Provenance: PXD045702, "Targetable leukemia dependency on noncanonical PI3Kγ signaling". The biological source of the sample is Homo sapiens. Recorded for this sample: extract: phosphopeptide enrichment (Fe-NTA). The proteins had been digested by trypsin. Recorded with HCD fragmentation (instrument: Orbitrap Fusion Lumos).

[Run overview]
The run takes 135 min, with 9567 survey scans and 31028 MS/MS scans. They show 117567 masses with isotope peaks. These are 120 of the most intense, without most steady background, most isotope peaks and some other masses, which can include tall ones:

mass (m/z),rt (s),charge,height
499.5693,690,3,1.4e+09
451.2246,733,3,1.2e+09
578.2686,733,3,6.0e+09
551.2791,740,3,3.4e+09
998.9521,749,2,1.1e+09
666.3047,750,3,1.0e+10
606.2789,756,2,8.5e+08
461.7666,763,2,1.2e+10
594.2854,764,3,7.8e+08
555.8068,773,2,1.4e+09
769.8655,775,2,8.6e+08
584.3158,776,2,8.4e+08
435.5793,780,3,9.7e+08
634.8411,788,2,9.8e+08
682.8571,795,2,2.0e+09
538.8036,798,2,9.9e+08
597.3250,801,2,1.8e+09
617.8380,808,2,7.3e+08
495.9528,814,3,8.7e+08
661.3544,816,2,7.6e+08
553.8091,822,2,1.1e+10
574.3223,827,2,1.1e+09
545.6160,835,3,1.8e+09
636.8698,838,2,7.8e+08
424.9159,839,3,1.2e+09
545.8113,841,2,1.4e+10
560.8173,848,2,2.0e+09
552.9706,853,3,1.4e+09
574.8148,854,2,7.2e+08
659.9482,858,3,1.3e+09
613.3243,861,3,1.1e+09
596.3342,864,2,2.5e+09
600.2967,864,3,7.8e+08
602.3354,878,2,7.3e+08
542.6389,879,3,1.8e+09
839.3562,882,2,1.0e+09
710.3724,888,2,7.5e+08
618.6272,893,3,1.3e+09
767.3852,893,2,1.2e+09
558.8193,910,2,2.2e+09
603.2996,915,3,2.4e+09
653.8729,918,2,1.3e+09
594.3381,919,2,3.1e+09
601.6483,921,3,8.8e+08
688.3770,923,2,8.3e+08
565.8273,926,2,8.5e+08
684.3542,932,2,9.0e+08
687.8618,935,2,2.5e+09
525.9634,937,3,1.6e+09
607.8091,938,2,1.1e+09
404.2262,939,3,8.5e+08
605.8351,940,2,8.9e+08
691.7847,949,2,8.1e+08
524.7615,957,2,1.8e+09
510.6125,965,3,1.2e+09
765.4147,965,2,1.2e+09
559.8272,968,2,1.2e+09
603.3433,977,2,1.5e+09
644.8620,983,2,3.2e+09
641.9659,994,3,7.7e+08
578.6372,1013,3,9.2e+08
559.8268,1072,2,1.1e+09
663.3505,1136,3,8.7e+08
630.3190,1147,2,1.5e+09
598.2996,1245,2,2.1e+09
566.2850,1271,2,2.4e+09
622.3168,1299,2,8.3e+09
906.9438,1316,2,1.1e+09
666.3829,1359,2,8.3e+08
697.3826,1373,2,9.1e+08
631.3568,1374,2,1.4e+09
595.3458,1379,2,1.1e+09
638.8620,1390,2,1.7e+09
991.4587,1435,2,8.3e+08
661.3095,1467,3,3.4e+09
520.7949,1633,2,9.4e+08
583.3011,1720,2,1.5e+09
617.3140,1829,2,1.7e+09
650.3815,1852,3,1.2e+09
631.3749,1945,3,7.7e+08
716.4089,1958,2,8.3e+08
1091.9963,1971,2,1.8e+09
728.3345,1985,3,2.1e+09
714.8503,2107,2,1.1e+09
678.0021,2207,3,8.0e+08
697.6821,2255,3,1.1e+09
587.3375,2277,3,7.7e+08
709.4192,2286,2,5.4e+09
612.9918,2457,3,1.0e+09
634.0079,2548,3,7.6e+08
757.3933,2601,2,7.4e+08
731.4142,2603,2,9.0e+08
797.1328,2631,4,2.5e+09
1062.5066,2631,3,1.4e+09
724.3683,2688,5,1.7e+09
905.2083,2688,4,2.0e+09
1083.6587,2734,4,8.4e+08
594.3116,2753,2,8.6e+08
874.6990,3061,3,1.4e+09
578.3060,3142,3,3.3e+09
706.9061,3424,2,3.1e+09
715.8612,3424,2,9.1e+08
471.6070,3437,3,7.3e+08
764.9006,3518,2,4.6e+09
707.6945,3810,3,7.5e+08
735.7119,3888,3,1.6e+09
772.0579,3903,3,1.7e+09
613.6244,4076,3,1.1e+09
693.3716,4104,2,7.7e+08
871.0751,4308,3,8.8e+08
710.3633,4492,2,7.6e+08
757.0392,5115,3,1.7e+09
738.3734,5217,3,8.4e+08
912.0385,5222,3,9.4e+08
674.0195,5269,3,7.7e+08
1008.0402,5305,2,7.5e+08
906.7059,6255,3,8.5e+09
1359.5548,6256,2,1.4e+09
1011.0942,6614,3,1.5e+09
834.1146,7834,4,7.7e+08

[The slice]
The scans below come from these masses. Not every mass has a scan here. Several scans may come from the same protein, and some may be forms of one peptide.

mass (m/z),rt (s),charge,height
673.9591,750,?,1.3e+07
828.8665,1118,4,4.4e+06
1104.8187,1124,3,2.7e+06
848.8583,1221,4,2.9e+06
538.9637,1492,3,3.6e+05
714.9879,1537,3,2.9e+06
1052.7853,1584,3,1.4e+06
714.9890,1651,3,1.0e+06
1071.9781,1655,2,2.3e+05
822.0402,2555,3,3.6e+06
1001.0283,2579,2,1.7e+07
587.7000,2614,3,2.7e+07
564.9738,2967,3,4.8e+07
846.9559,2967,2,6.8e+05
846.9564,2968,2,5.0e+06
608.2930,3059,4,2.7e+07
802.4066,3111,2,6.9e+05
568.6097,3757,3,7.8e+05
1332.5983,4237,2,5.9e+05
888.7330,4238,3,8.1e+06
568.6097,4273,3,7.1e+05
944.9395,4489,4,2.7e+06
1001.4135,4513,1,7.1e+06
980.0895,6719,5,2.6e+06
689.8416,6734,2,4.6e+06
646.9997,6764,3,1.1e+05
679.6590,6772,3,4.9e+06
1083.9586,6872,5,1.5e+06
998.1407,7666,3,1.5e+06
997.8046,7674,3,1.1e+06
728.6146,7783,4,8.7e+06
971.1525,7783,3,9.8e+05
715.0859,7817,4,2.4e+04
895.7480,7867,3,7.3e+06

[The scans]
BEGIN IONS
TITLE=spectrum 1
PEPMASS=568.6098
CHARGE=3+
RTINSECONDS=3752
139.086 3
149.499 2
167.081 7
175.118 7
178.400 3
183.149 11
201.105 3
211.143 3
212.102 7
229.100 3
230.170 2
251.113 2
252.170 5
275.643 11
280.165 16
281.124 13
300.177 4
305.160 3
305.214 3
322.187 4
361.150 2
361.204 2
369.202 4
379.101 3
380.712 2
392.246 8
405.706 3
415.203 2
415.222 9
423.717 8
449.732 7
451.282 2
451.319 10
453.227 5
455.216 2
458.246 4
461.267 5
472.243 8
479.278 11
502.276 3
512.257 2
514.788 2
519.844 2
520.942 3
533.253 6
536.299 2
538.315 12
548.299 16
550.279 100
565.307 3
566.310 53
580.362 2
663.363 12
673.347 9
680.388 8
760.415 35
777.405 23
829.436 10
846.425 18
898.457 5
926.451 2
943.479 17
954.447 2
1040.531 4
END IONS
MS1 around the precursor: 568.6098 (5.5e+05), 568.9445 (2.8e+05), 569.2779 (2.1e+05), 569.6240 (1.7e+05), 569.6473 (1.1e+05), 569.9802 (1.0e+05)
ID: [+304.2071]-SSSPNS[+79.9663]PLPMFR (confident)
Assignments: 175.12 is y1, 322.19 is y2, 453.23 is y3, 550.28 is y4, 275.64 is y4++, 760.42 is y6, 380.71 is y6++, 392.25 is b1, 479.28 is b2, 566.31 is b3, 663.36 is b4, 777.41 is b5, 305.16 is y2-NH3, 533.25 is y4-NH3, 829.44 is y7-H3PO4, 415.22 is y7-H3PO4++, 472.24 is y8-H3PO4++, 1040.53 is y9-H3PO4, 461.27 is b2-H2O, 548.30 is b3-H2O, 846.43 is b6-H3PO4, 943.48 is b7-H3PO4, 451.28 is a2, 538.32 is a3, 183.15 is internal PL-CO, 201.11 is internal PM-CO, 211.14 is internal PL, 212.10 is internal PN, 229.10 is internal PM, 379.10 is internal PNS[+79.9663], 305.21 is tag ion

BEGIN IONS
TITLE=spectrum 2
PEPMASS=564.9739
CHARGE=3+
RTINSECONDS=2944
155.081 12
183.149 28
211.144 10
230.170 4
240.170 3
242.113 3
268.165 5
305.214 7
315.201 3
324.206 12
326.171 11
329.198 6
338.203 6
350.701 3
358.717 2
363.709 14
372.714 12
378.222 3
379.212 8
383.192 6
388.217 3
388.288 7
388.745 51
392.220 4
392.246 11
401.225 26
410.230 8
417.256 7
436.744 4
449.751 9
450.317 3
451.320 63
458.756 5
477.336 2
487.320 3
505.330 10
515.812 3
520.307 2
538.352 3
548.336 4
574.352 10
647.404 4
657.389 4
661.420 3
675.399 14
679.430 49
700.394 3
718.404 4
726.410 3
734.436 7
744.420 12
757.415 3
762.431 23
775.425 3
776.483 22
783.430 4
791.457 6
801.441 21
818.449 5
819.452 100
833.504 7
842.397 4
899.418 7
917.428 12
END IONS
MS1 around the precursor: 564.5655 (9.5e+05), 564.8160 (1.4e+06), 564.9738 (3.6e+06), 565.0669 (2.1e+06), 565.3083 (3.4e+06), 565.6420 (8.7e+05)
ID: [+304.2071]-SIS[+79.9663]TSGPLDK[+304.2071] (fairly confident)
Assignments: 451.32 is y1, 679.43 is y3, 776.48 is y4, 388.75 is y4++, 833.50 is y5, 417.26 is y5++, 392.25 is b1, 505.33 is b2, 917.43 is b6, 548.34 is y2-H2O, 661.42 is y3-H2O, 487.32 is b2-H2O, 574.35 is b3-H3PO4, 675.40 is b4-H3PO4, 762.43 is b5-H3PO4, 842.40 is b5-H2O, 819.45 is b6-H3PO4, 899.42 is b6-H2O, 477.34 is a2, 155.08 is internal GP, 183.15 is internal PL-CO, 211.14 is internal PL, 242.11 is internal SGP, 268.17 is internal GPL, 326.17 is internal PLD, 383.19 is internal GPLD, 305.21 is tag ion

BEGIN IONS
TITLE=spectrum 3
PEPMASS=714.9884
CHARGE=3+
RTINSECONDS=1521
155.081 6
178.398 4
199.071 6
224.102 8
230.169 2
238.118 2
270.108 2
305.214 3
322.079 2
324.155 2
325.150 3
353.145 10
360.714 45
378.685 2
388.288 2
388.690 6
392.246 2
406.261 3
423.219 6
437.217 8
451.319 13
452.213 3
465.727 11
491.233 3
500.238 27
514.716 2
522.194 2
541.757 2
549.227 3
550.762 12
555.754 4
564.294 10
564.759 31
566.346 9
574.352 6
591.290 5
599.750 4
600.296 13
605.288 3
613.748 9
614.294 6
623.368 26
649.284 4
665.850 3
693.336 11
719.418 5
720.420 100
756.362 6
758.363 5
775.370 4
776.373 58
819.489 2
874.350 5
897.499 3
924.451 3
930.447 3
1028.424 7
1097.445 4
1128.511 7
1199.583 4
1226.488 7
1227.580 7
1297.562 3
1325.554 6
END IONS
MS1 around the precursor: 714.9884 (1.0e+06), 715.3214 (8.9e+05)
ID: [+304.2071]-SGDET[+79.9663]PGS[+79.9663]EVPGDK[+304.2071] (confident)
Assignments: 451.32 is y1, 566.35 is y2, 623.37 is y3, 720.42 is y4, 360.71 is y4++, 819.49 is y5, 392.25 is b1, 564.29 is b3, 693.34 is b4, 874.35 is b5, 1028.42 is b7, 776.37 is b5-H3PO4, 930.45 is b7-H3PO4, 1097.45 is b8-H3PO4, 1226.49 is b9-H3PO4, 1325.55 is b10-H3PO4, 155.08 is internal PG, 270.11 is internal PGD, 322.08 is internal PGS[+79.9663], 305.21 is tag ion

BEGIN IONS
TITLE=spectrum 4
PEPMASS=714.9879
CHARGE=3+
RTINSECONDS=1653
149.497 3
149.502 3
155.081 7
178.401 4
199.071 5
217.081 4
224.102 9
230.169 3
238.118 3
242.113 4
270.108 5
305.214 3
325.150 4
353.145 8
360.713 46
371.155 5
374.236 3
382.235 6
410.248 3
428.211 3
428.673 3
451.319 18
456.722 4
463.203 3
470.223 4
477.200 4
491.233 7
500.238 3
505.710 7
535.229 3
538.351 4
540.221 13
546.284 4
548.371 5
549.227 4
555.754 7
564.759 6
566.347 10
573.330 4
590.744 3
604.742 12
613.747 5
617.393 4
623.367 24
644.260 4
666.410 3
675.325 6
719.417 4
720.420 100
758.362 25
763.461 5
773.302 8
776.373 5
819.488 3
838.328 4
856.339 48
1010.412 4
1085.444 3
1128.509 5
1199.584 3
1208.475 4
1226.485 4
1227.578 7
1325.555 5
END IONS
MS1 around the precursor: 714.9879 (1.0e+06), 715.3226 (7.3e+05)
Same precursor as scan 3, but 2 min later. A modification may sit on another residue here, which would move the fragments between the two sites. Recurring here: scan 3's y1, y2, y3, y4, y4++ and y5.
ID: [+304.2071]-S[+79.9663]GDET[+79.9663]PGSEVPGDK[+304.2071] (confident)
Assignments: 451.32 is y1, 566.35 is y2, 623.37 is y3, 720.42 is y4, 360.71 is y4++, 819.49 is y5, 410.25 is y5++, 644.26 is b3, 773.30 is b4, 546.28 is b3-H3PO4, 675.33 is b4-H3PO4, 856.34 is b5-H3PO4, 1010.41 is b7-H3PO4, 1226.49 is b9-H3PO4, 1325.56 is b10-H3PO4, 155.08 is internal PG, 199.07 is internal SE-H2O, 217.08 is internal SE, 224.10 is internal PGS-H2O, 242.11 is internal PGS, 270.11 is internal PGD, 371.16 is internal PGSE, 470.22 is internal PGSEV, 305.21 is tag ion

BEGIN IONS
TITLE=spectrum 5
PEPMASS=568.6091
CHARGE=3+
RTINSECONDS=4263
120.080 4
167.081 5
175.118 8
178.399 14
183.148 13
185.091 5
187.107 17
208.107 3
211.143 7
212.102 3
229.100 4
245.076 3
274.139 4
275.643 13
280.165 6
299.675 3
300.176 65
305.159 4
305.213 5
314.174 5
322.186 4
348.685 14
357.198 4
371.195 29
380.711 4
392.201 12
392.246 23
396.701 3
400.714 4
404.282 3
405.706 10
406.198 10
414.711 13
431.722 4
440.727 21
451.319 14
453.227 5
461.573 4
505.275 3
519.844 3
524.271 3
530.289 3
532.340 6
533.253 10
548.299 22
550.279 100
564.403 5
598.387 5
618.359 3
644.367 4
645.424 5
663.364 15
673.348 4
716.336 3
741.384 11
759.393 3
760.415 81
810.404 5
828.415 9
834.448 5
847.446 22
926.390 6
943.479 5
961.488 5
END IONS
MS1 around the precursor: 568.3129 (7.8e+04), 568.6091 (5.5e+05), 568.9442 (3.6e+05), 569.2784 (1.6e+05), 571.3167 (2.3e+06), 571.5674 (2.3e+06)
Same precursor as scan 1, but 9 min later. A modification may sit on another residue here, which would move the fragments between the two sites. The peaks in common include that scan's b1, y1, y2, y3, y4, y4++, y6 and y6++.
ID: [+304.2071]-SSS[+79.9663]PNSPLPMFR (leaning); else [+304.2071]-SS[+79.9663]SPNSPLPMFR (doubtful)
The fragments leave the site open.
Assignments for the first candidate: 175.12 is y1, 322.19 is y2, 453.23 is y3, 550.28 is y4, 275.64 is y4++, 663.36 is y5, 760.42 is y6, 380.71 is y6++, 847.45 is y7, 961.49 is y8, 392.25 is b1, 305.16 is y2-NH3, 533.25 is y4-NH3, 548.30 is b3-H3PO4, 759.39 is b5-H3PO4, 926.39 is b6-H2O, 943.48 is b7-H3PO4, 167.08 is internal SP-H2O, 183.15 is internal PL-CO, 185.09 is internal SP, 211.14 is internal PL, 212.10 is internal PN, 229.10 is internal PM, 120.08 is immonium F, 305.21 is tag ion

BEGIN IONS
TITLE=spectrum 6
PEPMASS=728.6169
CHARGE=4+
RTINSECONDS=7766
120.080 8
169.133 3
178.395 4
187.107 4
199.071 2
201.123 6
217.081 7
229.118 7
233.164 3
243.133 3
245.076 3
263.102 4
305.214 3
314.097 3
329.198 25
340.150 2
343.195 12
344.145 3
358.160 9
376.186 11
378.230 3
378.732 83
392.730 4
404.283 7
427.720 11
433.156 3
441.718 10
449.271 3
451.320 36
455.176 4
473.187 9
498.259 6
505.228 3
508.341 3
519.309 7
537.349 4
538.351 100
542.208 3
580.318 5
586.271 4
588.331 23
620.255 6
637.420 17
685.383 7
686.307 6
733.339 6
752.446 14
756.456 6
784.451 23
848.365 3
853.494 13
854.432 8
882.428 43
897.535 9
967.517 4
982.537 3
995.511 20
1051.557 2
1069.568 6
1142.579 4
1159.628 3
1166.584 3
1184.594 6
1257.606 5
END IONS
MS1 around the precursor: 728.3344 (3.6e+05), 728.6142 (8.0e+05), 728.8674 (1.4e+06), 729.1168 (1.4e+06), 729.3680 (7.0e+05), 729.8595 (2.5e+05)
ID: [+304.2071]-VDS[+79.9663]PVIFDLEDLDSETDVSK[+304.2071] (confident)
Assignments: 451.32 is y1, 538.35 is y2, 637.42 is y3, 752.45 is y4, 853.49 is y5, 982.54 is y6, 1069.57 is y7, 1184.59 is y8, 404.28 is b1, 519.31 is b2, 686.31 is b3, 882.43 is b5, 995.51 is b6, 1142.58 is b7, 1257.61 is b8, 1051.56 is y7-H2O, 1166.58 is y8-H2O, 588.33 is b3-H3PO4, 685.38 is b4-H3PO4, 784.45 is b5-H3PO4, 897.54 is b6-H3PO4, 1159.63 is b8-H3PO4, 854.43 is a5, 967.52 is a6, 187.11 is internal VS, 199.07 is internal SE-H2O, 201.12 is internal DL-CO, 217.08 is internal SE, 229.12 is internal DL, 243.13 is internal LE, 245.08 is internal ED, 263.10 is internal FD, 340.15 is internal DLE-H2O, 344.15 is internal DLD, 358.16 is internal DLE, 376.19 is internal IFD, 433.16 is internal DSET, 473.19 is internal DLED, 505.23 is internal FDLE, 120.08 is immonium F, 305.21 is tag ion

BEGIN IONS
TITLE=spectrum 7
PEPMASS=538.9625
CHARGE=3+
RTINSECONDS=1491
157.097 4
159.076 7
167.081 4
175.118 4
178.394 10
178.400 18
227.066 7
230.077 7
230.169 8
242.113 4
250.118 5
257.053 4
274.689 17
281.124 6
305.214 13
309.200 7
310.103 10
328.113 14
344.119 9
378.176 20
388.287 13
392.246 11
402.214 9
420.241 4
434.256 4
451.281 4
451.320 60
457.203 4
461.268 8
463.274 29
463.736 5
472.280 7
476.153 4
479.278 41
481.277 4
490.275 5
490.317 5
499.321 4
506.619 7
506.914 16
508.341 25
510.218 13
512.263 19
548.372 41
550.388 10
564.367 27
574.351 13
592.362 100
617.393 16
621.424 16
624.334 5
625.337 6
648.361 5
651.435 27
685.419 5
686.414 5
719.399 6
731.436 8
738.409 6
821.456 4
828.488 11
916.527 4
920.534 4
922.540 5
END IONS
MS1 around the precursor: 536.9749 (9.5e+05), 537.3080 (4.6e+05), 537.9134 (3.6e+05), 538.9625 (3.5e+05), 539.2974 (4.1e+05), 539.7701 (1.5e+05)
ID: [+304.2071]-SSLPPNS[+79.9663]PK[+304.2071] (confident)
Assignments: 451.32 is y1, 548.37 is y2, 274.69 is y2++, 463.74 is y5++, 512.26 is y6++, 392.25 is b1, 479.28 is b2, 592.36 is b3, 617.39 is y3-H3PO4, 309.20 is y3-H3PO4++, 731.44 is y4-H3PO4, 828.49 is y5-H3PO4, 463.27 is y6-H3PO4++, 461.27 is b2-H2O, 574.35 is b3-H2O, 451.28 is a2, 564.37 is a3, 476.15 is internal PPNS[+79.9663], 305.21 is tag ion

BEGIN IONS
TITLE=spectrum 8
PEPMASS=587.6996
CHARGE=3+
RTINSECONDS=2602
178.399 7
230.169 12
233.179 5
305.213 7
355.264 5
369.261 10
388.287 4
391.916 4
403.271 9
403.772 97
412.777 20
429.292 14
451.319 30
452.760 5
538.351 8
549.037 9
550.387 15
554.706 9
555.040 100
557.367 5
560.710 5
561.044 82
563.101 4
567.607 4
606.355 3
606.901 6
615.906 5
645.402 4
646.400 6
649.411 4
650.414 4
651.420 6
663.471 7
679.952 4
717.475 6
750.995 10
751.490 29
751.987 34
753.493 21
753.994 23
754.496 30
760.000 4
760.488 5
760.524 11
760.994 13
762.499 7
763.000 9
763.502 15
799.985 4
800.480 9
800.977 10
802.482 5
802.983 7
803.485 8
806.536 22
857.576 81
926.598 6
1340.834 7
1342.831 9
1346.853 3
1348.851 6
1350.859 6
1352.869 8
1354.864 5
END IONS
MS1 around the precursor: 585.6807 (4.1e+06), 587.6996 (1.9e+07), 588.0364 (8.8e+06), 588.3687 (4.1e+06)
ID: [+304.2071]-K[+304.2071]S[+79.9663]PPLVK[+304.2071] (confident)
Assignments: 451.32 is y1, 550.39 is y2, 663.47 is y3, 760.52 is y4, 857.58 is y5, 429.29 is y5++, 369.26 is b1++, 452.76 is b2++, 606.36 is b5++, 926.60 is y6-H3PO4, 806.54 is b2-H3PO4, 403.77 is b2-H3PO4++, 557.37 is b5-H3PO4++, 606.90 is b6-H3PO4++, 555.04 is parent-H3PO4+++, 305.21 is tag ion

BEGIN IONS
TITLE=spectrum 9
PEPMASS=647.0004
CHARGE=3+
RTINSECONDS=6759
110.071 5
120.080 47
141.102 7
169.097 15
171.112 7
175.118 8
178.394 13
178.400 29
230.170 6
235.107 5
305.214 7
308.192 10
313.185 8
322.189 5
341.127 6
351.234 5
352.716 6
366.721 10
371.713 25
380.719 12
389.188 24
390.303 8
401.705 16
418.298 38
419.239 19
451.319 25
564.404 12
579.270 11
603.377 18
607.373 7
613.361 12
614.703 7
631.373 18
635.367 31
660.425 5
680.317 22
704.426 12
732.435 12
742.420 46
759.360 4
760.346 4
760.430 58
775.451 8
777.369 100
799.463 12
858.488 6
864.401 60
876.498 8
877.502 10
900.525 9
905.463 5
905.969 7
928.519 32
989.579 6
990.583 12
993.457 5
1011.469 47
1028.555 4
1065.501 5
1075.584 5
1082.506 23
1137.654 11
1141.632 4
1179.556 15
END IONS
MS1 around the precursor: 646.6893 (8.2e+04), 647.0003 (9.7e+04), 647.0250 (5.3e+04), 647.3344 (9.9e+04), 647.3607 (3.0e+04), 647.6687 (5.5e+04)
ID: [+304.2071]-LWS[-18.0106]SPAFSPTC[+57.0215]PFR (tentative); else [+304.2071]-LWSS[-18.0106]PAFSPTC[+57.0215]PFR (tentative)
The fragments leave the site open.
Assignments for the first candidate: 175.12 is y1, 322.19 is y2, 419.24 is y3, 579.27 is y4, 680.32 is y5, 777.37 is y6, 389.19 is y6++, 864.40 is y7, 1011.47 is y8, 1082.51 is y9, 1179.56 is y10, 418.30 is b1, 760.43 is b4, 928.52 is b6, 1075.58 is b7, 759.36 is y6-H2O, 760.35 is y6-NH3, 993.46 is y8-H2O, 742.42 is b4-H2O, 390.30 is a1, 732.44 is a4, 900.53 is a6, 141.10 is internal PA-CO, 169.10 is internal PA, 235.11 is internal FS, 120.08 is immonium F, 305.21 is tag ion

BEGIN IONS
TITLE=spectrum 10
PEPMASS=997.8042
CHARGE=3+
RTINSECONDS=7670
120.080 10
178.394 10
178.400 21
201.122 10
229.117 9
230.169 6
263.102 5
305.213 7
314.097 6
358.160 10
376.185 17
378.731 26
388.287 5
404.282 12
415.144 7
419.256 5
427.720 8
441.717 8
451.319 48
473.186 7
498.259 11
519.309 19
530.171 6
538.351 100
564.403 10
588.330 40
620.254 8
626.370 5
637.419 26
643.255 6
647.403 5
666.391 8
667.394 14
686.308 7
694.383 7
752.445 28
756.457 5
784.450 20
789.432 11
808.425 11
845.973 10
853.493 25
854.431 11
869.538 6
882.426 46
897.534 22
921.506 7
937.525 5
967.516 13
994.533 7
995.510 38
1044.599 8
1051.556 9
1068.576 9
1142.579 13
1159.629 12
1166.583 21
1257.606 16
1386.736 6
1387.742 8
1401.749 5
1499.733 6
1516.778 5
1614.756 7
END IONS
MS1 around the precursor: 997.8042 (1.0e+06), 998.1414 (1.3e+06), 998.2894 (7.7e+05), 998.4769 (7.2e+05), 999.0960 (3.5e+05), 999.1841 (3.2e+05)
Against scan 6, this peptide measures about 79.95 Da heavier. Shared peaks include that scan's b6, b7, b8, y1, y2, y3, y4 and y5.
ID: [+304.2071]-VDS[+79.9663]PVIFDLEDLDS[+79.9663]ETDVSK[+304.2071] (confident)
Assignments: 451.32 is y1, 538.35 is y2, 637.42 is y3, 752.45 is y4, 853.49 is y5, 404.28 is b1, 519.31 is b2, 686.31 is b3, 882.43 is b5, 995.51 is b6, 1142.58 is b7, 1257.61 is b8, 1499.73 is b10, 1614.76 is b11, 1051.56 is y7-H3PO4, 1166.58 is y8-H3PO4, 588.33 is b3-H3PO4, 784.45 is b5-H3PO4, 897.53 is b6-H3PO4, 1044.60 is b7-H3PO4, 1159.63 is b8-H3PO4, 1401.75 is b10-H3PO4, 1516.78 is b11-H3PO4, 854.43 is a5, 967.52 is a6, 201.12 is internal DL-CO, 229.12 is internal DL, 263.10 is internal FD, 358.16 is internal DLE, 376.19 is internal IFD, 473.19 is internal DLED, 120.08 is immonium F, 305.21 is tag ion

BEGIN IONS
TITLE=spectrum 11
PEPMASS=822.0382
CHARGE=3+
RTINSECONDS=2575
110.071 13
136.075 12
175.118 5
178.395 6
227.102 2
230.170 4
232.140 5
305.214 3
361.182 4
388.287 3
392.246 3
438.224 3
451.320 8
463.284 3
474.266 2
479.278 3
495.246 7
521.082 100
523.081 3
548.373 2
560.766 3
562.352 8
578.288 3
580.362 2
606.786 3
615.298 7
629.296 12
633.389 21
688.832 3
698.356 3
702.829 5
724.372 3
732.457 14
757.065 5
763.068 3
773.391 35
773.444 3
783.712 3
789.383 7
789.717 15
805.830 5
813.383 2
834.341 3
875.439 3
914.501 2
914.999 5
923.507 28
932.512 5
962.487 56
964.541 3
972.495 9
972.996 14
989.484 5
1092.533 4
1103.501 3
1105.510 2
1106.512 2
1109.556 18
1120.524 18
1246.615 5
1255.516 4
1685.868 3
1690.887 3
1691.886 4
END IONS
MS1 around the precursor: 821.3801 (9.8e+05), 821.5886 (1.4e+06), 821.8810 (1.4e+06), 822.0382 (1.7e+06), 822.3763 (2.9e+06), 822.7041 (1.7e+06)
ID: [+304.2071]-SSPS[+79.9663]TENMHFPSSISSQTR (tentative); else [+304.2071]-SSPST[+79.9663]ENMHFPSSISSQTR (doubtful); else [+304.2071]-SS[+79.9663]PSTENMHFPSSISSQTR (doubtful)
The fragments leave the site open.
Assignments for the first candidate: 175.12 is y1, 578.29 is y5, 962.49 is y9, 1109.56 is y10, 1246.62 is y11, 392.25 is b1, 479.28 is b2, 1092.53 is y10-NH3, 615.30 is y11-NH3++, 875.44 is b6-H3PO4, 989.48 is b7-H3PO4, 1120.52 is b8-H3PO4, 629.30 is b9-H3PO4++, 702.83 is b10-H3PO4++, 789.38 is parent-H3PO4+++, 110.07 is immonium H, 305.21 is tag ion, 789.72 is parent-H3PO4+++ iso1

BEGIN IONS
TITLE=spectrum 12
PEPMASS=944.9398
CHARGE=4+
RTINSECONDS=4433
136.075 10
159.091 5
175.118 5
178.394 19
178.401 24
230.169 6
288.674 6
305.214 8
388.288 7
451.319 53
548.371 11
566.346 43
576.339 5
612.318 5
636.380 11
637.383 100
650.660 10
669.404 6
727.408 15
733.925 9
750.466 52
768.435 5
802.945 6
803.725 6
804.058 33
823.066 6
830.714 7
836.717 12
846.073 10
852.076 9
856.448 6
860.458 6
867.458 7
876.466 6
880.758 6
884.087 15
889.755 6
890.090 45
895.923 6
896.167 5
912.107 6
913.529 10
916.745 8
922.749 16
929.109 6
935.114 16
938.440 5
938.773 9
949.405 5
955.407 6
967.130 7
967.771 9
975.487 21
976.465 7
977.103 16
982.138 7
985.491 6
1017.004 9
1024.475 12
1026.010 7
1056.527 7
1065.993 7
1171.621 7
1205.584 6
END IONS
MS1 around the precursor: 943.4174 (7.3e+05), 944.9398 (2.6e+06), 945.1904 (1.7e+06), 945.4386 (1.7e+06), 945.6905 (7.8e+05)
ID: [+304.2071]-RDSLEK[+304.2071]ES[+79.9663]S[+79.9663]DDDTPFDGSNYLADK[+304.2071] (leaning); else [+304.2071]-RDSLEK[+304.2071]ES[+79.9663]SDDDT[+79.9663]PFDGSNYLADK[+304.2071] (doubtful)
The fragments leave the site open.
Assignments for the first candidate: 451.32 is y1, 566.35 is y2, 637.38 is y3, 750.47 is y4, 913.53 is y5, 1171.62 is y8, 576.34 is b2, 288.67 is b2++, 669.40 is b6++, 733.93 is b7++, 955.41 is b19+++, 768.44 is b8-H3PO4++, 1024.48 is b12-H3PO4++, 136.08 is immonium Y, 305.21 is tag ion

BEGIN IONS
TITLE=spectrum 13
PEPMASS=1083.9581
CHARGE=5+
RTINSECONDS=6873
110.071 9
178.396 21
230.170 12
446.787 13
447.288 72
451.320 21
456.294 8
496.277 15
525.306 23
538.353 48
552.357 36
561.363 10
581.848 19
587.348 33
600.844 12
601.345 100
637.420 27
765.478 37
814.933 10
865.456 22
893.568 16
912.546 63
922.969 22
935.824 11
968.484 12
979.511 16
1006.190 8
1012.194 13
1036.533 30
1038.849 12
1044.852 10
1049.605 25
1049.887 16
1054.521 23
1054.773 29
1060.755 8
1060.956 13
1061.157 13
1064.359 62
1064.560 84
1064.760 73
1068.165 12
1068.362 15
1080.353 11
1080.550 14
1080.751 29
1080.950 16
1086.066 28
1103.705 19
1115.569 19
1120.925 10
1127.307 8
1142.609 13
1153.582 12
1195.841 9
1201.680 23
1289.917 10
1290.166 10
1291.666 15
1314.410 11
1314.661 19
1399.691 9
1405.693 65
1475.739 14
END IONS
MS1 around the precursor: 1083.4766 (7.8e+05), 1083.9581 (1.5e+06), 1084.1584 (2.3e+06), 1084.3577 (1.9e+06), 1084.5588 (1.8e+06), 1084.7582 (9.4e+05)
ID: [+304.2071]-SK[+304.2071]S[+79.9663]PLPPEEEAK[+304.2071]DEEEDQTLVNLDTYTSDLHFQVSK[+304.2071] (fairly confident); else [+304.2071]-S[+79.9663]K[+304.2071]SPLPPEEEAK[+304.2071]DEEEDQTLVNLDTYTSDLHFQVSK[+304.2071] (doubtful)
The fragments leave the site open.
Assignments for the first candidate: 451.32 is y1, 538.35 is y2, 637.42 is y3, 765.48 is y4, 912.55 is y5, 1049.61 is y6, 525.31 is y6++, 581.85 is y7++, 814.93 is y11++, 865.46 is y12++, 922.97 is y13++, 979.51 is y14++, 1036.53 is y15++, 1086.07 is y16++, 1142.61 is y17++, 1405.69 is y31+++, 1475.74 is y33+++, 496.28 is b3++, 1201.68 is b5, 601.35 is b5++, 968.48 is b17+++, 1044.85 is b19+++, 1115.57 is b21+++, 1153.58 is b22+++, 893.57 is b3-H3PO4, 447.29 is b3-H3PO4++, 1103.71 is b5-H3PO4, 552.36 is b5-H3PO4++, 1064.36 is parent-H3PO4^5, 1080.35 is parent-H2O^5, 1080.55 is parent-NH3^5, 110.07 is immonium H, 1064.56 is parent-H3PO4^5 iso1, 1064.76 is parent-H3PO4^5 iso2, 1080.75 is parent-NH3^5 iso1, 1080.95 is parent-NH3^5 iso2

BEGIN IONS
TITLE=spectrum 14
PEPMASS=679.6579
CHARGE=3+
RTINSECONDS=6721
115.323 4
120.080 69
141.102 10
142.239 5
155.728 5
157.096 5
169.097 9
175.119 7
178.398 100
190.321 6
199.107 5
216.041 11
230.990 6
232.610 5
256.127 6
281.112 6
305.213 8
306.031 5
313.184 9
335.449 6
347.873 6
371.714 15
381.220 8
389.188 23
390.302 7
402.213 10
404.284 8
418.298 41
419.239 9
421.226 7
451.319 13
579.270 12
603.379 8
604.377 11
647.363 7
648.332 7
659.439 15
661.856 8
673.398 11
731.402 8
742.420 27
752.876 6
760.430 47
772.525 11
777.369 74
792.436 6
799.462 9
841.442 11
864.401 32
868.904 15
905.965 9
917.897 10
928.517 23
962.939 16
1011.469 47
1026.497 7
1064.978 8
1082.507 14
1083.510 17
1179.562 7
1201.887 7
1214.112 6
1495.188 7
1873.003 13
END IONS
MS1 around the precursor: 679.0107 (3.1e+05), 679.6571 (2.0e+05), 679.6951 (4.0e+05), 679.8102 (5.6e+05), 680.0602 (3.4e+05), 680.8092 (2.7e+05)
ID: [+304.2071]-LWSS[+79.9663]PAFSPTC[+57.0215]PFR (tentative); else [+304.2071]-LWS[+79.9663]SPAFSPTC[+57.0215]PFR (tentative)
The fragments leave the site open.
Assignments for the first candidate: 175.12 is y1, 419.24 is y3, 579.27 is y4, 777.37 is y6, 389.19 is y6++, 864.40 is y7, 1011.47 is y8, 1082.51 is y9, 1179.56 is y10, 418.30 is b1, 604.38 is b2, 1026.50 is b6, 402.21 is y3-NH3, 673.40 is b3-H2O, 760.43 is b4-H3PO4, 928.52 is b6-H3PO4, 390.30 is a1, 141.10 is internal PA-CO, 169.10 is internal PA, 199.11 is internal PT, 120.08 is immonium F, 305.21 is tag ion, 1083.51 is y9 iso1

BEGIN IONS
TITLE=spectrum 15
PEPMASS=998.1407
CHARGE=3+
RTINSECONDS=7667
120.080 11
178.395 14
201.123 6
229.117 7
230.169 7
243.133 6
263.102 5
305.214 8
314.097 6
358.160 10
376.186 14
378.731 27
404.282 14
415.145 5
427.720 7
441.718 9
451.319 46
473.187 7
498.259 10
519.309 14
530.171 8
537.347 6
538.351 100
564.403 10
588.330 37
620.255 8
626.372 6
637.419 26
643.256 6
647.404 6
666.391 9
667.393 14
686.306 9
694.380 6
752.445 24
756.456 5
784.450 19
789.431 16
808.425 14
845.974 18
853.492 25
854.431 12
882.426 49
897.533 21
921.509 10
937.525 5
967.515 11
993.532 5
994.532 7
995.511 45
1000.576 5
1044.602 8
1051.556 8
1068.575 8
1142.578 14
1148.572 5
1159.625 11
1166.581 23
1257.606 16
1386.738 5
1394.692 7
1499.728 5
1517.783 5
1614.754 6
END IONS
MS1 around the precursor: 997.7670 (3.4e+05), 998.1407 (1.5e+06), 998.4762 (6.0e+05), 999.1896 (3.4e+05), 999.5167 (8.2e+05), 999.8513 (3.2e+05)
ID: [+304.2071]-VDS[+79.9663]PVIFDLEDLDS[+79.9663]ETDVSK[+304.2071] as its M+1 isotope (confident)
Assignments: 451.32 is y1, 538.35 is y2, 637.42 is y3, 752.45 is y4, 853.49 is y5, 404.28 is b1, 519.31 is b2, 686.31 is b3, 882.43 is b5, 995.51 is b6, 1142.58 is b7, 1257.61 is b8, 1499.73 is b10, 1614.75 is b11, 1051.56 is y7-H3PO4, 1166.58 is y8-H3PO4, 1394.69 is y10-H3PO4, 588.33 is b3-H3PO4, 784.45 is b5-H3PO4, 897.53 is b6-H3PO4, 1044.60 is b7-H3PO4, 1159.63 is b8-H3PO4, 854.43 is a5, 967.52 is a6, 201.12 is internal DL-CO, 229.12 is internal DL, 243.13 is internal LE, 263.10 is internal FD, 358.16 is internal DLE, 376.19 is internal IFD, 473.19 is internal DLED, 120.08 is immonium F, 305.21 is tag ion

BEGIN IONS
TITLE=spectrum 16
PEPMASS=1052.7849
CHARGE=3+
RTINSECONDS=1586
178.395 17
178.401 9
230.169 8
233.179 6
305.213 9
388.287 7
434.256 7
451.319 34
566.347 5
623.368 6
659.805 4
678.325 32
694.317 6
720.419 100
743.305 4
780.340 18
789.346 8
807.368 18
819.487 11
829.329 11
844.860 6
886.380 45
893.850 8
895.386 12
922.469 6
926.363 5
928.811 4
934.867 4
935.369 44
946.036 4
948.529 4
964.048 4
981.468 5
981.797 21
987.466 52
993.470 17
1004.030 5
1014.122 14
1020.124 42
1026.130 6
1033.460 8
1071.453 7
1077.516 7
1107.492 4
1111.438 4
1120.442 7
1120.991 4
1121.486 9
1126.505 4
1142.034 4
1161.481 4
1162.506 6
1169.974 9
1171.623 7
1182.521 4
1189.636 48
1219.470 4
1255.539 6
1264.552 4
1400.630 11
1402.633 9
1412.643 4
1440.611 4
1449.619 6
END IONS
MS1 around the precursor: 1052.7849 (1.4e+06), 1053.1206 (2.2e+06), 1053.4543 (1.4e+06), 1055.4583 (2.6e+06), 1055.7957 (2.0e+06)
Against scan 3, this peptide measures about 1013.39 Da heavier. The peaks in common include scan 3's y1, y2, y3, y4 and y5.
ID: [+304.2071]-EEDEPEERS[+79.9663]GDET[+79.9663]PGSEVPGDK[+304.2071] (confident)
Assignments: 451.32 is y1, 566.35 is y2, 623.37 is y3, 720.42 is y4, 819.49 is y5, 948.53 is y6, 1189.64 is y9, 434.26 is b1, 678.33 is b3, 807.37 is b4, 1033.46 is b6, 1162.51 is b7, 659.81 is b8++, 743.31 is b9++, 829.33 is b11++, 893.85 is b12++, 1171.62 is y9-H2O, 1126.51 is y18-H3PO4++, 694.32 is b9-H3PO4++, 780.34 is b11-H3PO4++, 844.86 is b12-H3PO4++, 935.37 is b13-H3PO4++, 1120.44 is b17-H3PO4++, 1169.97 is b18-H3PO4++, 1020.12 is parent-H3PO4+++, 305.21 is tag ion

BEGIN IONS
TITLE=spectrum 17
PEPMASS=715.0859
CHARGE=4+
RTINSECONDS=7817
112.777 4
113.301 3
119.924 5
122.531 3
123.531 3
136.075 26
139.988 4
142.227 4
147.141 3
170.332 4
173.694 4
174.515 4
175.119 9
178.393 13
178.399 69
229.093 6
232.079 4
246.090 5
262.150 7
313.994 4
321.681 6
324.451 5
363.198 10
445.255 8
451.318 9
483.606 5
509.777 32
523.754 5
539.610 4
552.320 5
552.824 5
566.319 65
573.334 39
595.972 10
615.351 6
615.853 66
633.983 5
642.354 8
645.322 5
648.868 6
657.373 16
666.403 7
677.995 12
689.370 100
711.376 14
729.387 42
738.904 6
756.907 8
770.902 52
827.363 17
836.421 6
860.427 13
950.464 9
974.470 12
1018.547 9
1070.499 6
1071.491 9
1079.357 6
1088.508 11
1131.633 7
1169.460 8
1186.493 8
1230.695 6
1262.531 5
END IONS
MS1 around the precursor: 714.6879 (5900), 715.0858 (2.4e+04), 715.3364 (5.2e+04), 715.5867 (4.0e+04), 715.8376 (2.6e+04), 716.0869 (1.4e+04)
ID: [+304.2071]-RDLAEEIVM[+15.9949]YMNNMSS[+79.9663]PLTSR (confident)
Assignments: 175.12 is y1, 262.15 is y2, 363.20 is y3, 573.33 is y5, 827.36 is y7, 1186.49 is y10, 445.26 is b5++, 1018.55 is b6, 509.78 is b6++, 1131.63 is b7, 566.32 is b7++, 1230.70 is b8, 615.85 is b8++, 689.37 is b9++, 770.90 is b10++, 836.42 is b11++, 950.46 is b13++, 642.35 is y6-H3PO4, 321.68 is y6-H3PO4++, 729.39 is y7-H3PO4, 860.43 is y8-H3PO4, 974.47 is y9-H3PO4, 1088.51 is y10-H3PO4, 1169.46 is y10-NH3, 229.09 is internal NN, 246.09 is internal MN, 136.08 is immonium Y

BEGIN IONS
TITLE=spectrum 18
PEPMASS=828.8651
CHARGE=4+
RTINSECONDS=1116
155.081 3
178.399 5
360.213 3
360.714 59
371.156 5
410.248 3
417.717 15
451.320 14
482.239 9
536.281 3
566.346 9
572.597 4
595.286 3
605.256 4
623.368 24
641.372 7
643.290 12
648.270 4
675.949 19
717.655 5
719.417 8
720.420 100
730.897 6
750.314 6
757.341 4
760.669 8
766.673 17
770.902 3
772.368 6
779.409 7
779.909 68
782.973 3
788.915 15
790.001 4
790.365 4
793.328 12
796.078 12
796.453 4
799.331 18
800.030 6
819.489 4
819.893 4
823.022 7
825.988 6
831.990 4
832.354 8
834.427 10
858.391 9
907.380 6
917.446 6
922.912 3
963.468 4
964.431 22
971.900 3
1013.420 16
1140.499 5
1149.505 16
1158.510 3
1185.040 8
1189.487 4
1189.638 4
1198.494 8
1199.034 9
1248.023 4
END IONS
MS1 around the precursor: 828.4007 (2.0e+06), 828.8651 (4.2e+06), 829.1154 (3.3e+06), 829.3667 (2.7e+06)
Compared with scan 16, the neutral mass is about 156.10 Da heavier. The peaks in common include that scan's y1, y2, y3, y4, y5 and y9. Shifted by that mass, divided by the ion's charge: that scan's b3 to 834.43 (b4 here), b4 to 963.47 (b5 here), b11++ to 907.38 (b12++ here), b12++ to 971.90 (b13++ here).
ID: [+304.2071]-REEDEPEERS[+79.9663]GDET[+79.9663]PGSEVPGDK[+304.2071] (confident)
Assignments: 451.32 is y1, 566.35 is y2, 623.37 is y3, 720.42 is y4, 360.71 is y4++, 819.49 is y5, 410.25 is y5++, 1189.64 is y9, 834.43 is b4, 417.72 is b4++, 963.47 is b5, 482.24 is b5++, 595.29 is b7++, 907.38 is b12++, 605.26 is b12+++, 971.90 is b13++, 648.27 is b13+++, 831.99 is b18+++, 772.37 is b10-H3PO4++, 858.39 is b12-H3PO4++, 922.91 is b13-H3PO4++, 1013.42 is b14-H3PO4++, 1198.49 is b18-H3PO4++, 1248.02 is b19-H3PO4++, 155.08 is internal PG, 371.16 is internal PGSE

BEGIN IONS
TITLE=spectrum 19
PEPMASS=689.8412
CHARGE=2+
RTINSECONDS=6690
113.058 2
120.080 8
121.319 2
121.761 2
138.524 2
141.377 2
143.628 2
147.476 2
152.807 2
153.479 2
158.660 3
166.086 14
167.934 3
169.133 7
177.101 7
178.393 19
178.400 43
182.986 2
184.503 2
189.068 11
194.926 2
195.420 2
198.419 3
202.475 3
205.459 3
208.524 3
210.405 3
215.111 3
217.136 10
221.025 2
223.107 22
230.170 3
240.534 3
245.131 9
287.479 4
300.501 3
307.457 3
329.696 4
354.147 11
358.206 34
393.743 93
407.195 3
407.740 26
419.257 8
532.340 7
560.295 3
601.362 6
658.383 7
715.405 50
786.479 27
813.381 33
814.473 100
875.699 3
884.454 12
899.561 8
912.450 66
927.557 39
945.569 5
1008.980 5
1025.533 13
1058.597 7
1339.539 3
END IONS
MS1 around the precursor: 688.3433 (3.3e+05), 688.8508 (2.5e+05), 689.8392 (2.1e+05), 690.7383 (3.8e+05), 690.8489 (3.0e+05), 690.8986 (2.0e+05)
ID: [+304.2071]-NLS[+79.9663]GGVLMGF (confident)
Assignments: 166.09 is y1, 223.11 is y2, 354.15 is y3, 419.26 is b1, 532.34 is b2, 813.38 is b5, 912.45 is b6, 1025.53 is b7, 601.36 is b3-H3PO4, 658.38 is b4-H3PO4, 715.41 is b5-H3PO4, 814.47 is b6-H3PO4, 927.56 is b7-H3PO4, 1058.60 is b8-H3PO4, 884.45 is a6, 189.07 is internal MG, 217.14 is internal LM-CO, 245.13 is internal LM, 120.08 is immonium F

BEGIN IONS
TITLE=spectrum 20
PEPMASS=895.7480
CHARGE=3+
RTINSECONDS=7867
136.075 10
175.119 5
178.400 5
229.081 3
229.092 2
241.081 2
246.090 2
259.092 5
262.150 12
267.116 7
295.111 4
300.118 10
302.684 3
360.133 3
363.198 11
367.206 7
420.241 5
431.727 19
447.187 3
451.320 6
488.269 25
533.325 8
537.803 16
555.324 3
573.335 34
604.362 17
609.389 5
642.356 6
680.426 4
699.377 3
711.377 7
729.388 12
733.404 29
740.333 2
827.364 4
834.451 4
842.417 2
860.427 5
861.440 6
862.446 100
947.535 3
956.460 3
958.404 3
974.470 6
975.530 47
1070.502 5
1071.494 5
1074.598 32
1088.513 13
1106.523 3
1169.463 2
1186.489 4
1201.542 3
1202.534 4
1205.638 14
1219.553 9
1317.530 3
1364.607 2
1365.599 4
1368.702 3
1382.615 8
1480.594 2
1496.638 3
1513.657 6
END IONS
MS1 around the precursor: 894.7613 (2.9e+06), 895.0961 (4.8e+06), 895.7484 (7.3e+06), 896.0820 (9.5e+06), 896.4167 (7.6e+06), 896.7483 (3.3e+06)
Relative to scan 17, the neutral mass is about 172.09 Da lighter. The peaks in common include scan 17's y1, y2, y3, y5, y7 and y10.
ID: [+304.2071]-DLAEEIVMYMNNMSS[+79.9663]PLTSR (confident)
Assignments: 175.12 is y1, 262.15 is y2, 363.20 is y3, 573.34 is y5, 740.33 is y6, 827.36 is y7, 958.40 is y8, 1186.49 is y10, 1317.53 is y11, 1480.59 is y12, 420.24 is b1, 533.33 is b2, 604.36 is b3, 733.40 is b4, 862.45 is b5, 975.53 is b6, 1074.60 is b7, 1205.64 is b8, 1368.70 is b9, 555.32 is y5-H2O, 642.36 is y6-H3PO4, 729.39 is y7-H3PO4, 860.43 is y8-H3PO4, 974.47 is y9-H3PO4, 1088.51 is y10-H3PO4, 1169.46 is y10-NH3, 1219.55 is y11-H3PO4, 1382.62 is y12-H3PO4, 1513.66 is y13-H3PO4, 834.45 is a5, 947.54 is a6, 229.09 is internal NN, 241.08 is internal EE-H2O, 246.09 is internal MN, 259.09 is internal EE, 267.12 is internal MY-CO, 295.11 is internal MY, 360.13 is internal MNN, 136.08 is immonium Y

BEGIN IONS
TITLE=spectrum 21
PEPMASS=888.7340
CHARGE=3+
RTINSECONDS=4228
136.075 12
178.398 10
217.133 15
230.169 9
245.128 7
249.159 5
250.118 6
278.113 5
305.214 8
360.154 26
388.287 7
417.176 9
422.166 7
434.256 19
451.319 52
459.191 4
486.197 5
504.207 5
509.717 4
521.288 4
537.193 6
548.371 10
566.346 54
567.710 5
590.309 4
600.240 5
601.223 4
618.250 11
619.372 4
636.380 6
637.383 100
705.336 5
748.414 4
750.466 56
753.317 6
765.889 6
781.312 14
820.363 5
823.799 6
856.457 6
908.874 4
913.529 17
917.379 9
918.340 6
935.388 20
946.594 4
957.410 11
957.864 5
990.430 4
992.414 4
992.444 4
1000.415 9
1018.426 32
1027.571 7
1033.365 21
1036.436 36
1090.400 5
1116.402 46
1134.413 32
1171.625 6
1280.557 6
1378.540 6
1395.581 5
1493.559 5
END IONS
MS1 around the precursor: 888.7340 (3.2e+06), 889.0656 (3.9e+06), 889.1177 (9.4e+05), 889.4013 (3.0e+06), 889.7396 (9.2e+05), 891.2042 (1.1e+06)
ID: [+304.2071]-ESS[+79.9663]DDDTPFDGSNYLADK[+304.2071] (fairly confident)
Assignments: 451.32 is y1, 566.35 is y2, 637.38 is y3, 750.47 is y4, 913.53 is y5, 1027.57 is y6, 1171.63 is y8, 765.89 is y11++, 434.26 is b1, 521.29 is b2, 918.34 is b5, 1033.37 is b6, 1134.41 is b7, 1378.54 is b9, 1493.56 is b10, 619.37 is y3-H2O, 590.31 is b3-H3PO4, 705.34 is b4-H3PO4, 820.36 is b5-H3PO4, 935.39 is b6-H3PO4, 1036.44 is b7-H3PO4, 1116.40 is b7-H2O, 1280.56 is b9-H3PO4, 1395.58 is b10-H3PO4, 217.13 is internal PF-CO, 245.13 is internal PF, 250.12 is internal NY-CO, 278.11 is internal NY, 360.15 is internal PFD, 417.18 is internal PFDG, 422.17 is internal GSNY, 504.21 is internal PFDGS, 618.25 is internal PFDGSN, 136.08 is immonium Y, 305.21 is tag ion

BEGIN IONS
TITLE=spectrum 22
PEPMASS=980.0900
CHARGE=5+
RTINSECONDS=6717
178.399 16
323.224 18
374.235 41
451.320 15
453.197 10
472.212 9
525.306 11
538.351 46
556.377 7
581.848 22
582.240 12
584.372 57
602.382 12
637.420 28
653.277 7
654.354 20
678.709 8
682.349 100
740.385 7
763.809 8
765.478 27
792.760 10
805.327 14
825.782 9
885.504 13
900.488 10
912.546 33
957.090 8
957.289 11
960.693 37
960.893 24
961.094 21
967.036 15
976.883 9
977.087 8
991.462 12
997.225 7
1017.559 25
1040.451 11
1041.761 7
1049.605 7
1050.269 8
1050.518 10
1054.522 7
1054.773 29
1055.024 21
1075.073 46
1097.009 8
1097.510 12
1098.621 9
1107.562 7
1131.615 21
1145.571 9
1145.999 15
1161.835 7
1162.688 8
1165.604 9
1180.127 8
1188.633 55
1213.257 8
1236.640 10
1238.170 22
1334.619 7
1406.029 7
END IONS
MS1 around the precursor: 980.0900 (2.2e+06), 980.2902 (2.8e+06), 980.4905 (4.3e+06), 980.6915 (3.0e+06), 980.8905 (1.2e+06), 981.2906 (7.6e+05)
Relative to scan 13, this peptide measures about 519.34 Da lighter. Recurring here: that scan's y1, y2, y3, y4, y5, y6, y6++ and y7++. Moved by the same mass: that scan's b5 to 682.35 (b3 here).
ID: [+304.2071]-S[+79.9663]PLPPEEEAK[+304.2071]DEEEDQTLVNLDTYTSDLHFQVSK[+304.2071] (fairly confident)
Assignments: 451.32 is y1, 538.35 is y2, 637.42 is y3, 765.48 is y4, 912.55 is y5, 1049.61 is y6, 525.31 is y6++, 1162.69 is y7, 581.85 is y7++, 472.21 is b1, 682.35 is b3, 1334.62 is b9, 374.24 is y4-H2O++, 584.37 is b3-H3PO4, 1165.60 is b8-H3PO4, 1236.64 is b9-H3PO4, 654.35 is a3, 453.20 is internal PPEE, 582.24 is internal PPEEE, 653.28 is internal PPEEEA

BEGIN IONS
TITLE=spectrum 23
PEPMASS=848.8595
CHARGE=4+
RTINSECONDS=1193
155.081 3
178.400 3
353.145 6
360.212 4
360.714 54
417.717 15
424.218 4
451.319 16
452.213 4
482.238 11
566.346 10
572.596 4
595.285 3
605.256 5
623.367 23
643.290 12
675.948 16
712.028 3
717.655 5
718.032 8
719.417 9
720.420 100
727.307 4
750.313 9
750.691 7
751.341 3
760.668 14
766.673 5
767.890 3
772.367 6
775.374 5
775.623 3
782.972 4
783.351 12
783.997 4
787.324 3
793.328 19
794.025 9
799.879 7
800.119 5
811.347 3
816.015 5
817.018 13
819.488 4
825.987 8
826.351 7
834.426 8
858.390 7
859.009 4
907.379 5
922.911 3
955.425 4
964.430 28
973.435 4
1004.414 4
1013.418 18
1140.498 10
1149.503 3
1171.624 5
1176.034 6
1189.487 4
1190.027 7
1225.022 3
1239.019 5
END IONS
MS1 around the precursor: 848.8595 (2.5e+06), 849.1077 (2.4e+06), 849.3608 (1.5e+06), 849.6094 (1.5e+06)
Relative to scan 18, this peptide measures about 79.98 Da heavier. Shared peaks include that scan's b12++, b12+++, y1, y2, y3, y4, y4++ and y5.
ID: [+304.2071]-REEDEPEERS[+79.9663]GDET[+79.9663]PGS[+79.9663]EVPGDK[+304.2071] (fairly confident)
Assignments: 451.32 is y1, 566.35 is y2, 623.37 is y3, 720.42 is y4, 360.71 is y4++, 819.49 is y5, 834.43 is b4, 417.72 is b4++, 482.24 is b5++, 595.29 is b7++, 907.38 is b12++, 605.26 is b12+++, 1171.62 is y9-H3PO4, 772.37 is b10-H3PO4++, 858.39 is b12-H3PO4++, 922.91 is b13-H3PO4++, 1013.42 is b14-H3PO4++, 155.08 is internal PG

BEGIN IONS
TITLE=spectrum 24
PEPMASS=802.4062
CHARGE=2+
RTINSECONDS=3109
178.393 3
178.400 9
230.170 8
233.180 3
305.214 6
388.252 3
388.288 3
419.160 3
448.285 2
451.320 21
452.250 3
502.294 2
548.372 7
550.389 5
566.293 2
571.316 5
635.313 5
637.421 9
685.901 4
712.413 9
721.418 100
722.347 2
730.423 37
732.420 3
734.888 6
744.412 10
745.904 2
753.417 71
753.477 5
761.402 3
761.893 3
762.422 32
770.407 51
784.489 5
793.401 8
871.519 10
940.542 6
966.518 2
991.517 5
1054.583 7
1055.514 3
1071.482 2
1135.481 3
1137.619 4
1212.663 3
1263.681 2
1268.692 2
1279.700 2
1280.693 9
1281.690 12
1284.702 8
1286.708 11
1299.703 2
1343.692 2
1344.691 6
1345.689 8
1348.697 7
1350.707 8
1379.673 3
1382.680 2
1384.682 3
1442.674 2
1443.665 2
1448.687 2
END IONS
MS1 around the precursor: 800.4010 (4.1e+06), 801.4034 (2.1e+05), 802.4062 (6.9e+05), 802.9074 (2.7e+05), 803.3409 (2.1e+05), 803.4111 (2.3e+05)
ID: [+304.2071]-M[+15.9949]NS[+79.9663]SFSVK[+304.2071] (confident)
Assignments: 451.32 is y1, 550.39 is y2, 637.42 is y3, 784.49 is y4, 871.52 is y5, 452.25 is b1, 566.29 is b2, 940.54 is y6-H3PO4, 1054.58 is y7-H3PO4, 502.29 is b2-CH4SO, 635.31 is b3-H3PO4, 722.35 is b4-H3PO4, 1055.51 is b7-H3PO4, 1135.48 is b7-H2O, 753.42 is parent-H3PO4++, 770.41 is parent-CH4SO++, 793.40 is parent-H2O++, 305.21 is tag ion

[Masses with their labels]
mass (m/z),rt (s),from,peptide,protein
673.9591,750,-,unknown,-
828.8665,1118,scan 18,[+304.2071]-REEDEPEERS[+79.9663]GDET[+79.9663]PGSEVPGDK[+304.2071],HNRNPUL2
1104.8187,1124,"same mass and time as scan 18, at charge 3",[+304.2071]-REEDEPEERS[+79.9663]GDET[+79.9663]PGSEVPGDK[+304.2071],HNRNPUL2
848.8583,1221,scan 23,[+304.2071]-REEDEPEERS[+79.9663]GDET[+79.9663]PGS[+79.9663]EVPGDK[+304.2071],HNRNPUL2
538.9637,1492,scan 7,[+304.2071]-SSLPPNS[+79.9663]PK[+304.2071],DENND4A
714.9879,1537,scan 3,[+304.2071]-SGDET[+79.9663]PGS[+79.9663]EVPGDK[+304.2071],HNRNPUL2
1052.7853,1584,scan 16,[+304.2071]-EEDEPEERS[+79.9663]GDET[+79.9663]PGSEVPGDK[+304.2071],HNRNPUL2
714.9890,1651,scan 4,[+304.2071]-S[+79.9663]GDET[+79.9663]PGSEVPGDK[+304.2071],HNRNPUL2
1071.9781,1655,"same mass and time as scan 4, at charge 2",[+304.2071]-S[+79.9663]GDET[+79.9663]PGSEVPGDK[+304.2071],HNRNPUL2
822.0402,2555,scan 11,[+304.2071]-SSPS[+79.9663]TENMHFPSSISSQTR (site uncertain),DENND4A
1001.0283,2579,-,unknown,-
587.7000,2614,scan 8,[+304.2071]-K[+304.2071]S[+79.9663]PPLVK[+304.2071],DENND4A
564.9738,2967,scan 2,[+304.2071]-SIS[+79.9663]TSGPLDK[+304.2071],DENND4A
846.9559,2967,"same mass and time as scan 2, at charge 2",[+304.2071]-SIS[+79.9663]TSGPLDK[+304.2071],DENND4A
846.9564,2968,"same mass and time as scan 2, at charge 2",[+304.2071]-SIS[+79.9663]TSGPLDK[+304.2071],DENND4A
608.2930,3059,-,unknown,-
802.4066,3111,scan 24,[+304.2071]-M[+15.9949]NS[+79.9663]SFSVK[+304.2071],DENND4A
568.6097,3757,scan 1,[+304.2071]-SSSPNS[+79.9663]PLPMFR,DENND4A
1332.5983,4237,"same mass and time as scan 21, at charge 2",[+304.2071]-ESS[+79.9663]DDDTPFDGSNYLADK[+304.2071],DENND4A
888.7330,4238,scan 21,[+304.2071]-ESS[+79.9663]DDDTPFDGSNYLADK[+304.2071],DENND4A
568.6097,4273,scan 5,[+304.2071]-SSS[+79.9663]PNSPLPMFR (site uncertain),DENND4A
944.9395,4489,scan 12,[+304.2071]-RDSLEK[+304.2071]ES[+79.9663]S[+79.9663]DDDTPFDGSNYLADK[+304.2071] (site uncertain),DENND4A
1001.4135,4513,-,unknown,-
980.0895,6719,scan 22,[+304.2071]-S[+79.9663]PLPPEEEAK[+304.2071]DEEEDQTLVNLDTYTSDLHFQVSK[+304.2071],HNRNPUL2
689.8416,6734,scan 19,[+304.2071]-NLS[+79.9663]GGVLMGF,DENND4A
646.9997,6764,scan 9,[+304.2071]-LWS[-18.0106]SPAFSPTC[+57.0215]PFR (site uncertain),DENND4A
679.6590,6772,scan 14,[+304.2071]-LWSS[+79.9663]PAFSPTC[+57.0215]PFR (site uncertain),DENND4A
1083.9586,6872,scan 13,[+304.2071]-SK[+304.2071]S[+79.9663]PLPPEEEAK[+304.2071]DEEEDQTLVNLDTYTSDLHFQVSK[+304.2071] (site uncertain),HNRNPUL2
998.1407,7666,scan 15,[+304.2071]-VDS[+79.9663]PVIFDLEDLDS[+79.9663]ETDVSK[+304.2071] as its M+1 isotope,DENND4A
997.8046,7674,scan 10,[+304.2071]-VDS[+79.9663]PVIFDLEDLDS[+79.9663]ETDVSK[+304.2071],DENND4A
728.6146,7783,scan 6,[+304.2071]-VDS[+79.9663]PVIFDLEDLDSETDVSK[+304.2071],DENND4A
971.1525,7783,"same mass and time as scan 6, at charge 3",[+304.2071]-VDS[+79.9663]PVIFDLEDLDSETDVSK[+304.2071],DENND4A
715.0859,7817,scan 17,[+304.2071]-RDLAEEIVM[+15.9949]YMNNMSS[+79.9663]PLTSR,DENND4A
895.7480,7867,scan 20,[+304.2071]-DLAEEIVMYMNNMSS[+79.9663]PLTSR,DENND4A

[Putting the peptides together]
- Scans 1, 2, 5, 6, 7, 8, 9, 10, 11, 12, 14, 15, 17, 19, 20, 21 and 24: 13 peptides of C-myc promoter-binding protein (DENND4A, Q7Z401). These scans cover residues 726-737, 1033-1042, 1091-1134, 1149-1156, 1202-1222, 1239-1245, 1250-1258, 1279-1292, 1508-1526 and 1587-1596 of its 1863 residues.
- Scans 3, 4, 13, 16, 18, 22 and 23: 5 peptides of Heterogeneous nuclear ribonucleoprotein U-like protein 2 (HNRNPUL2, Q1KMD3). These scans cover residues 152-174 and 226-261 of its 747 residues.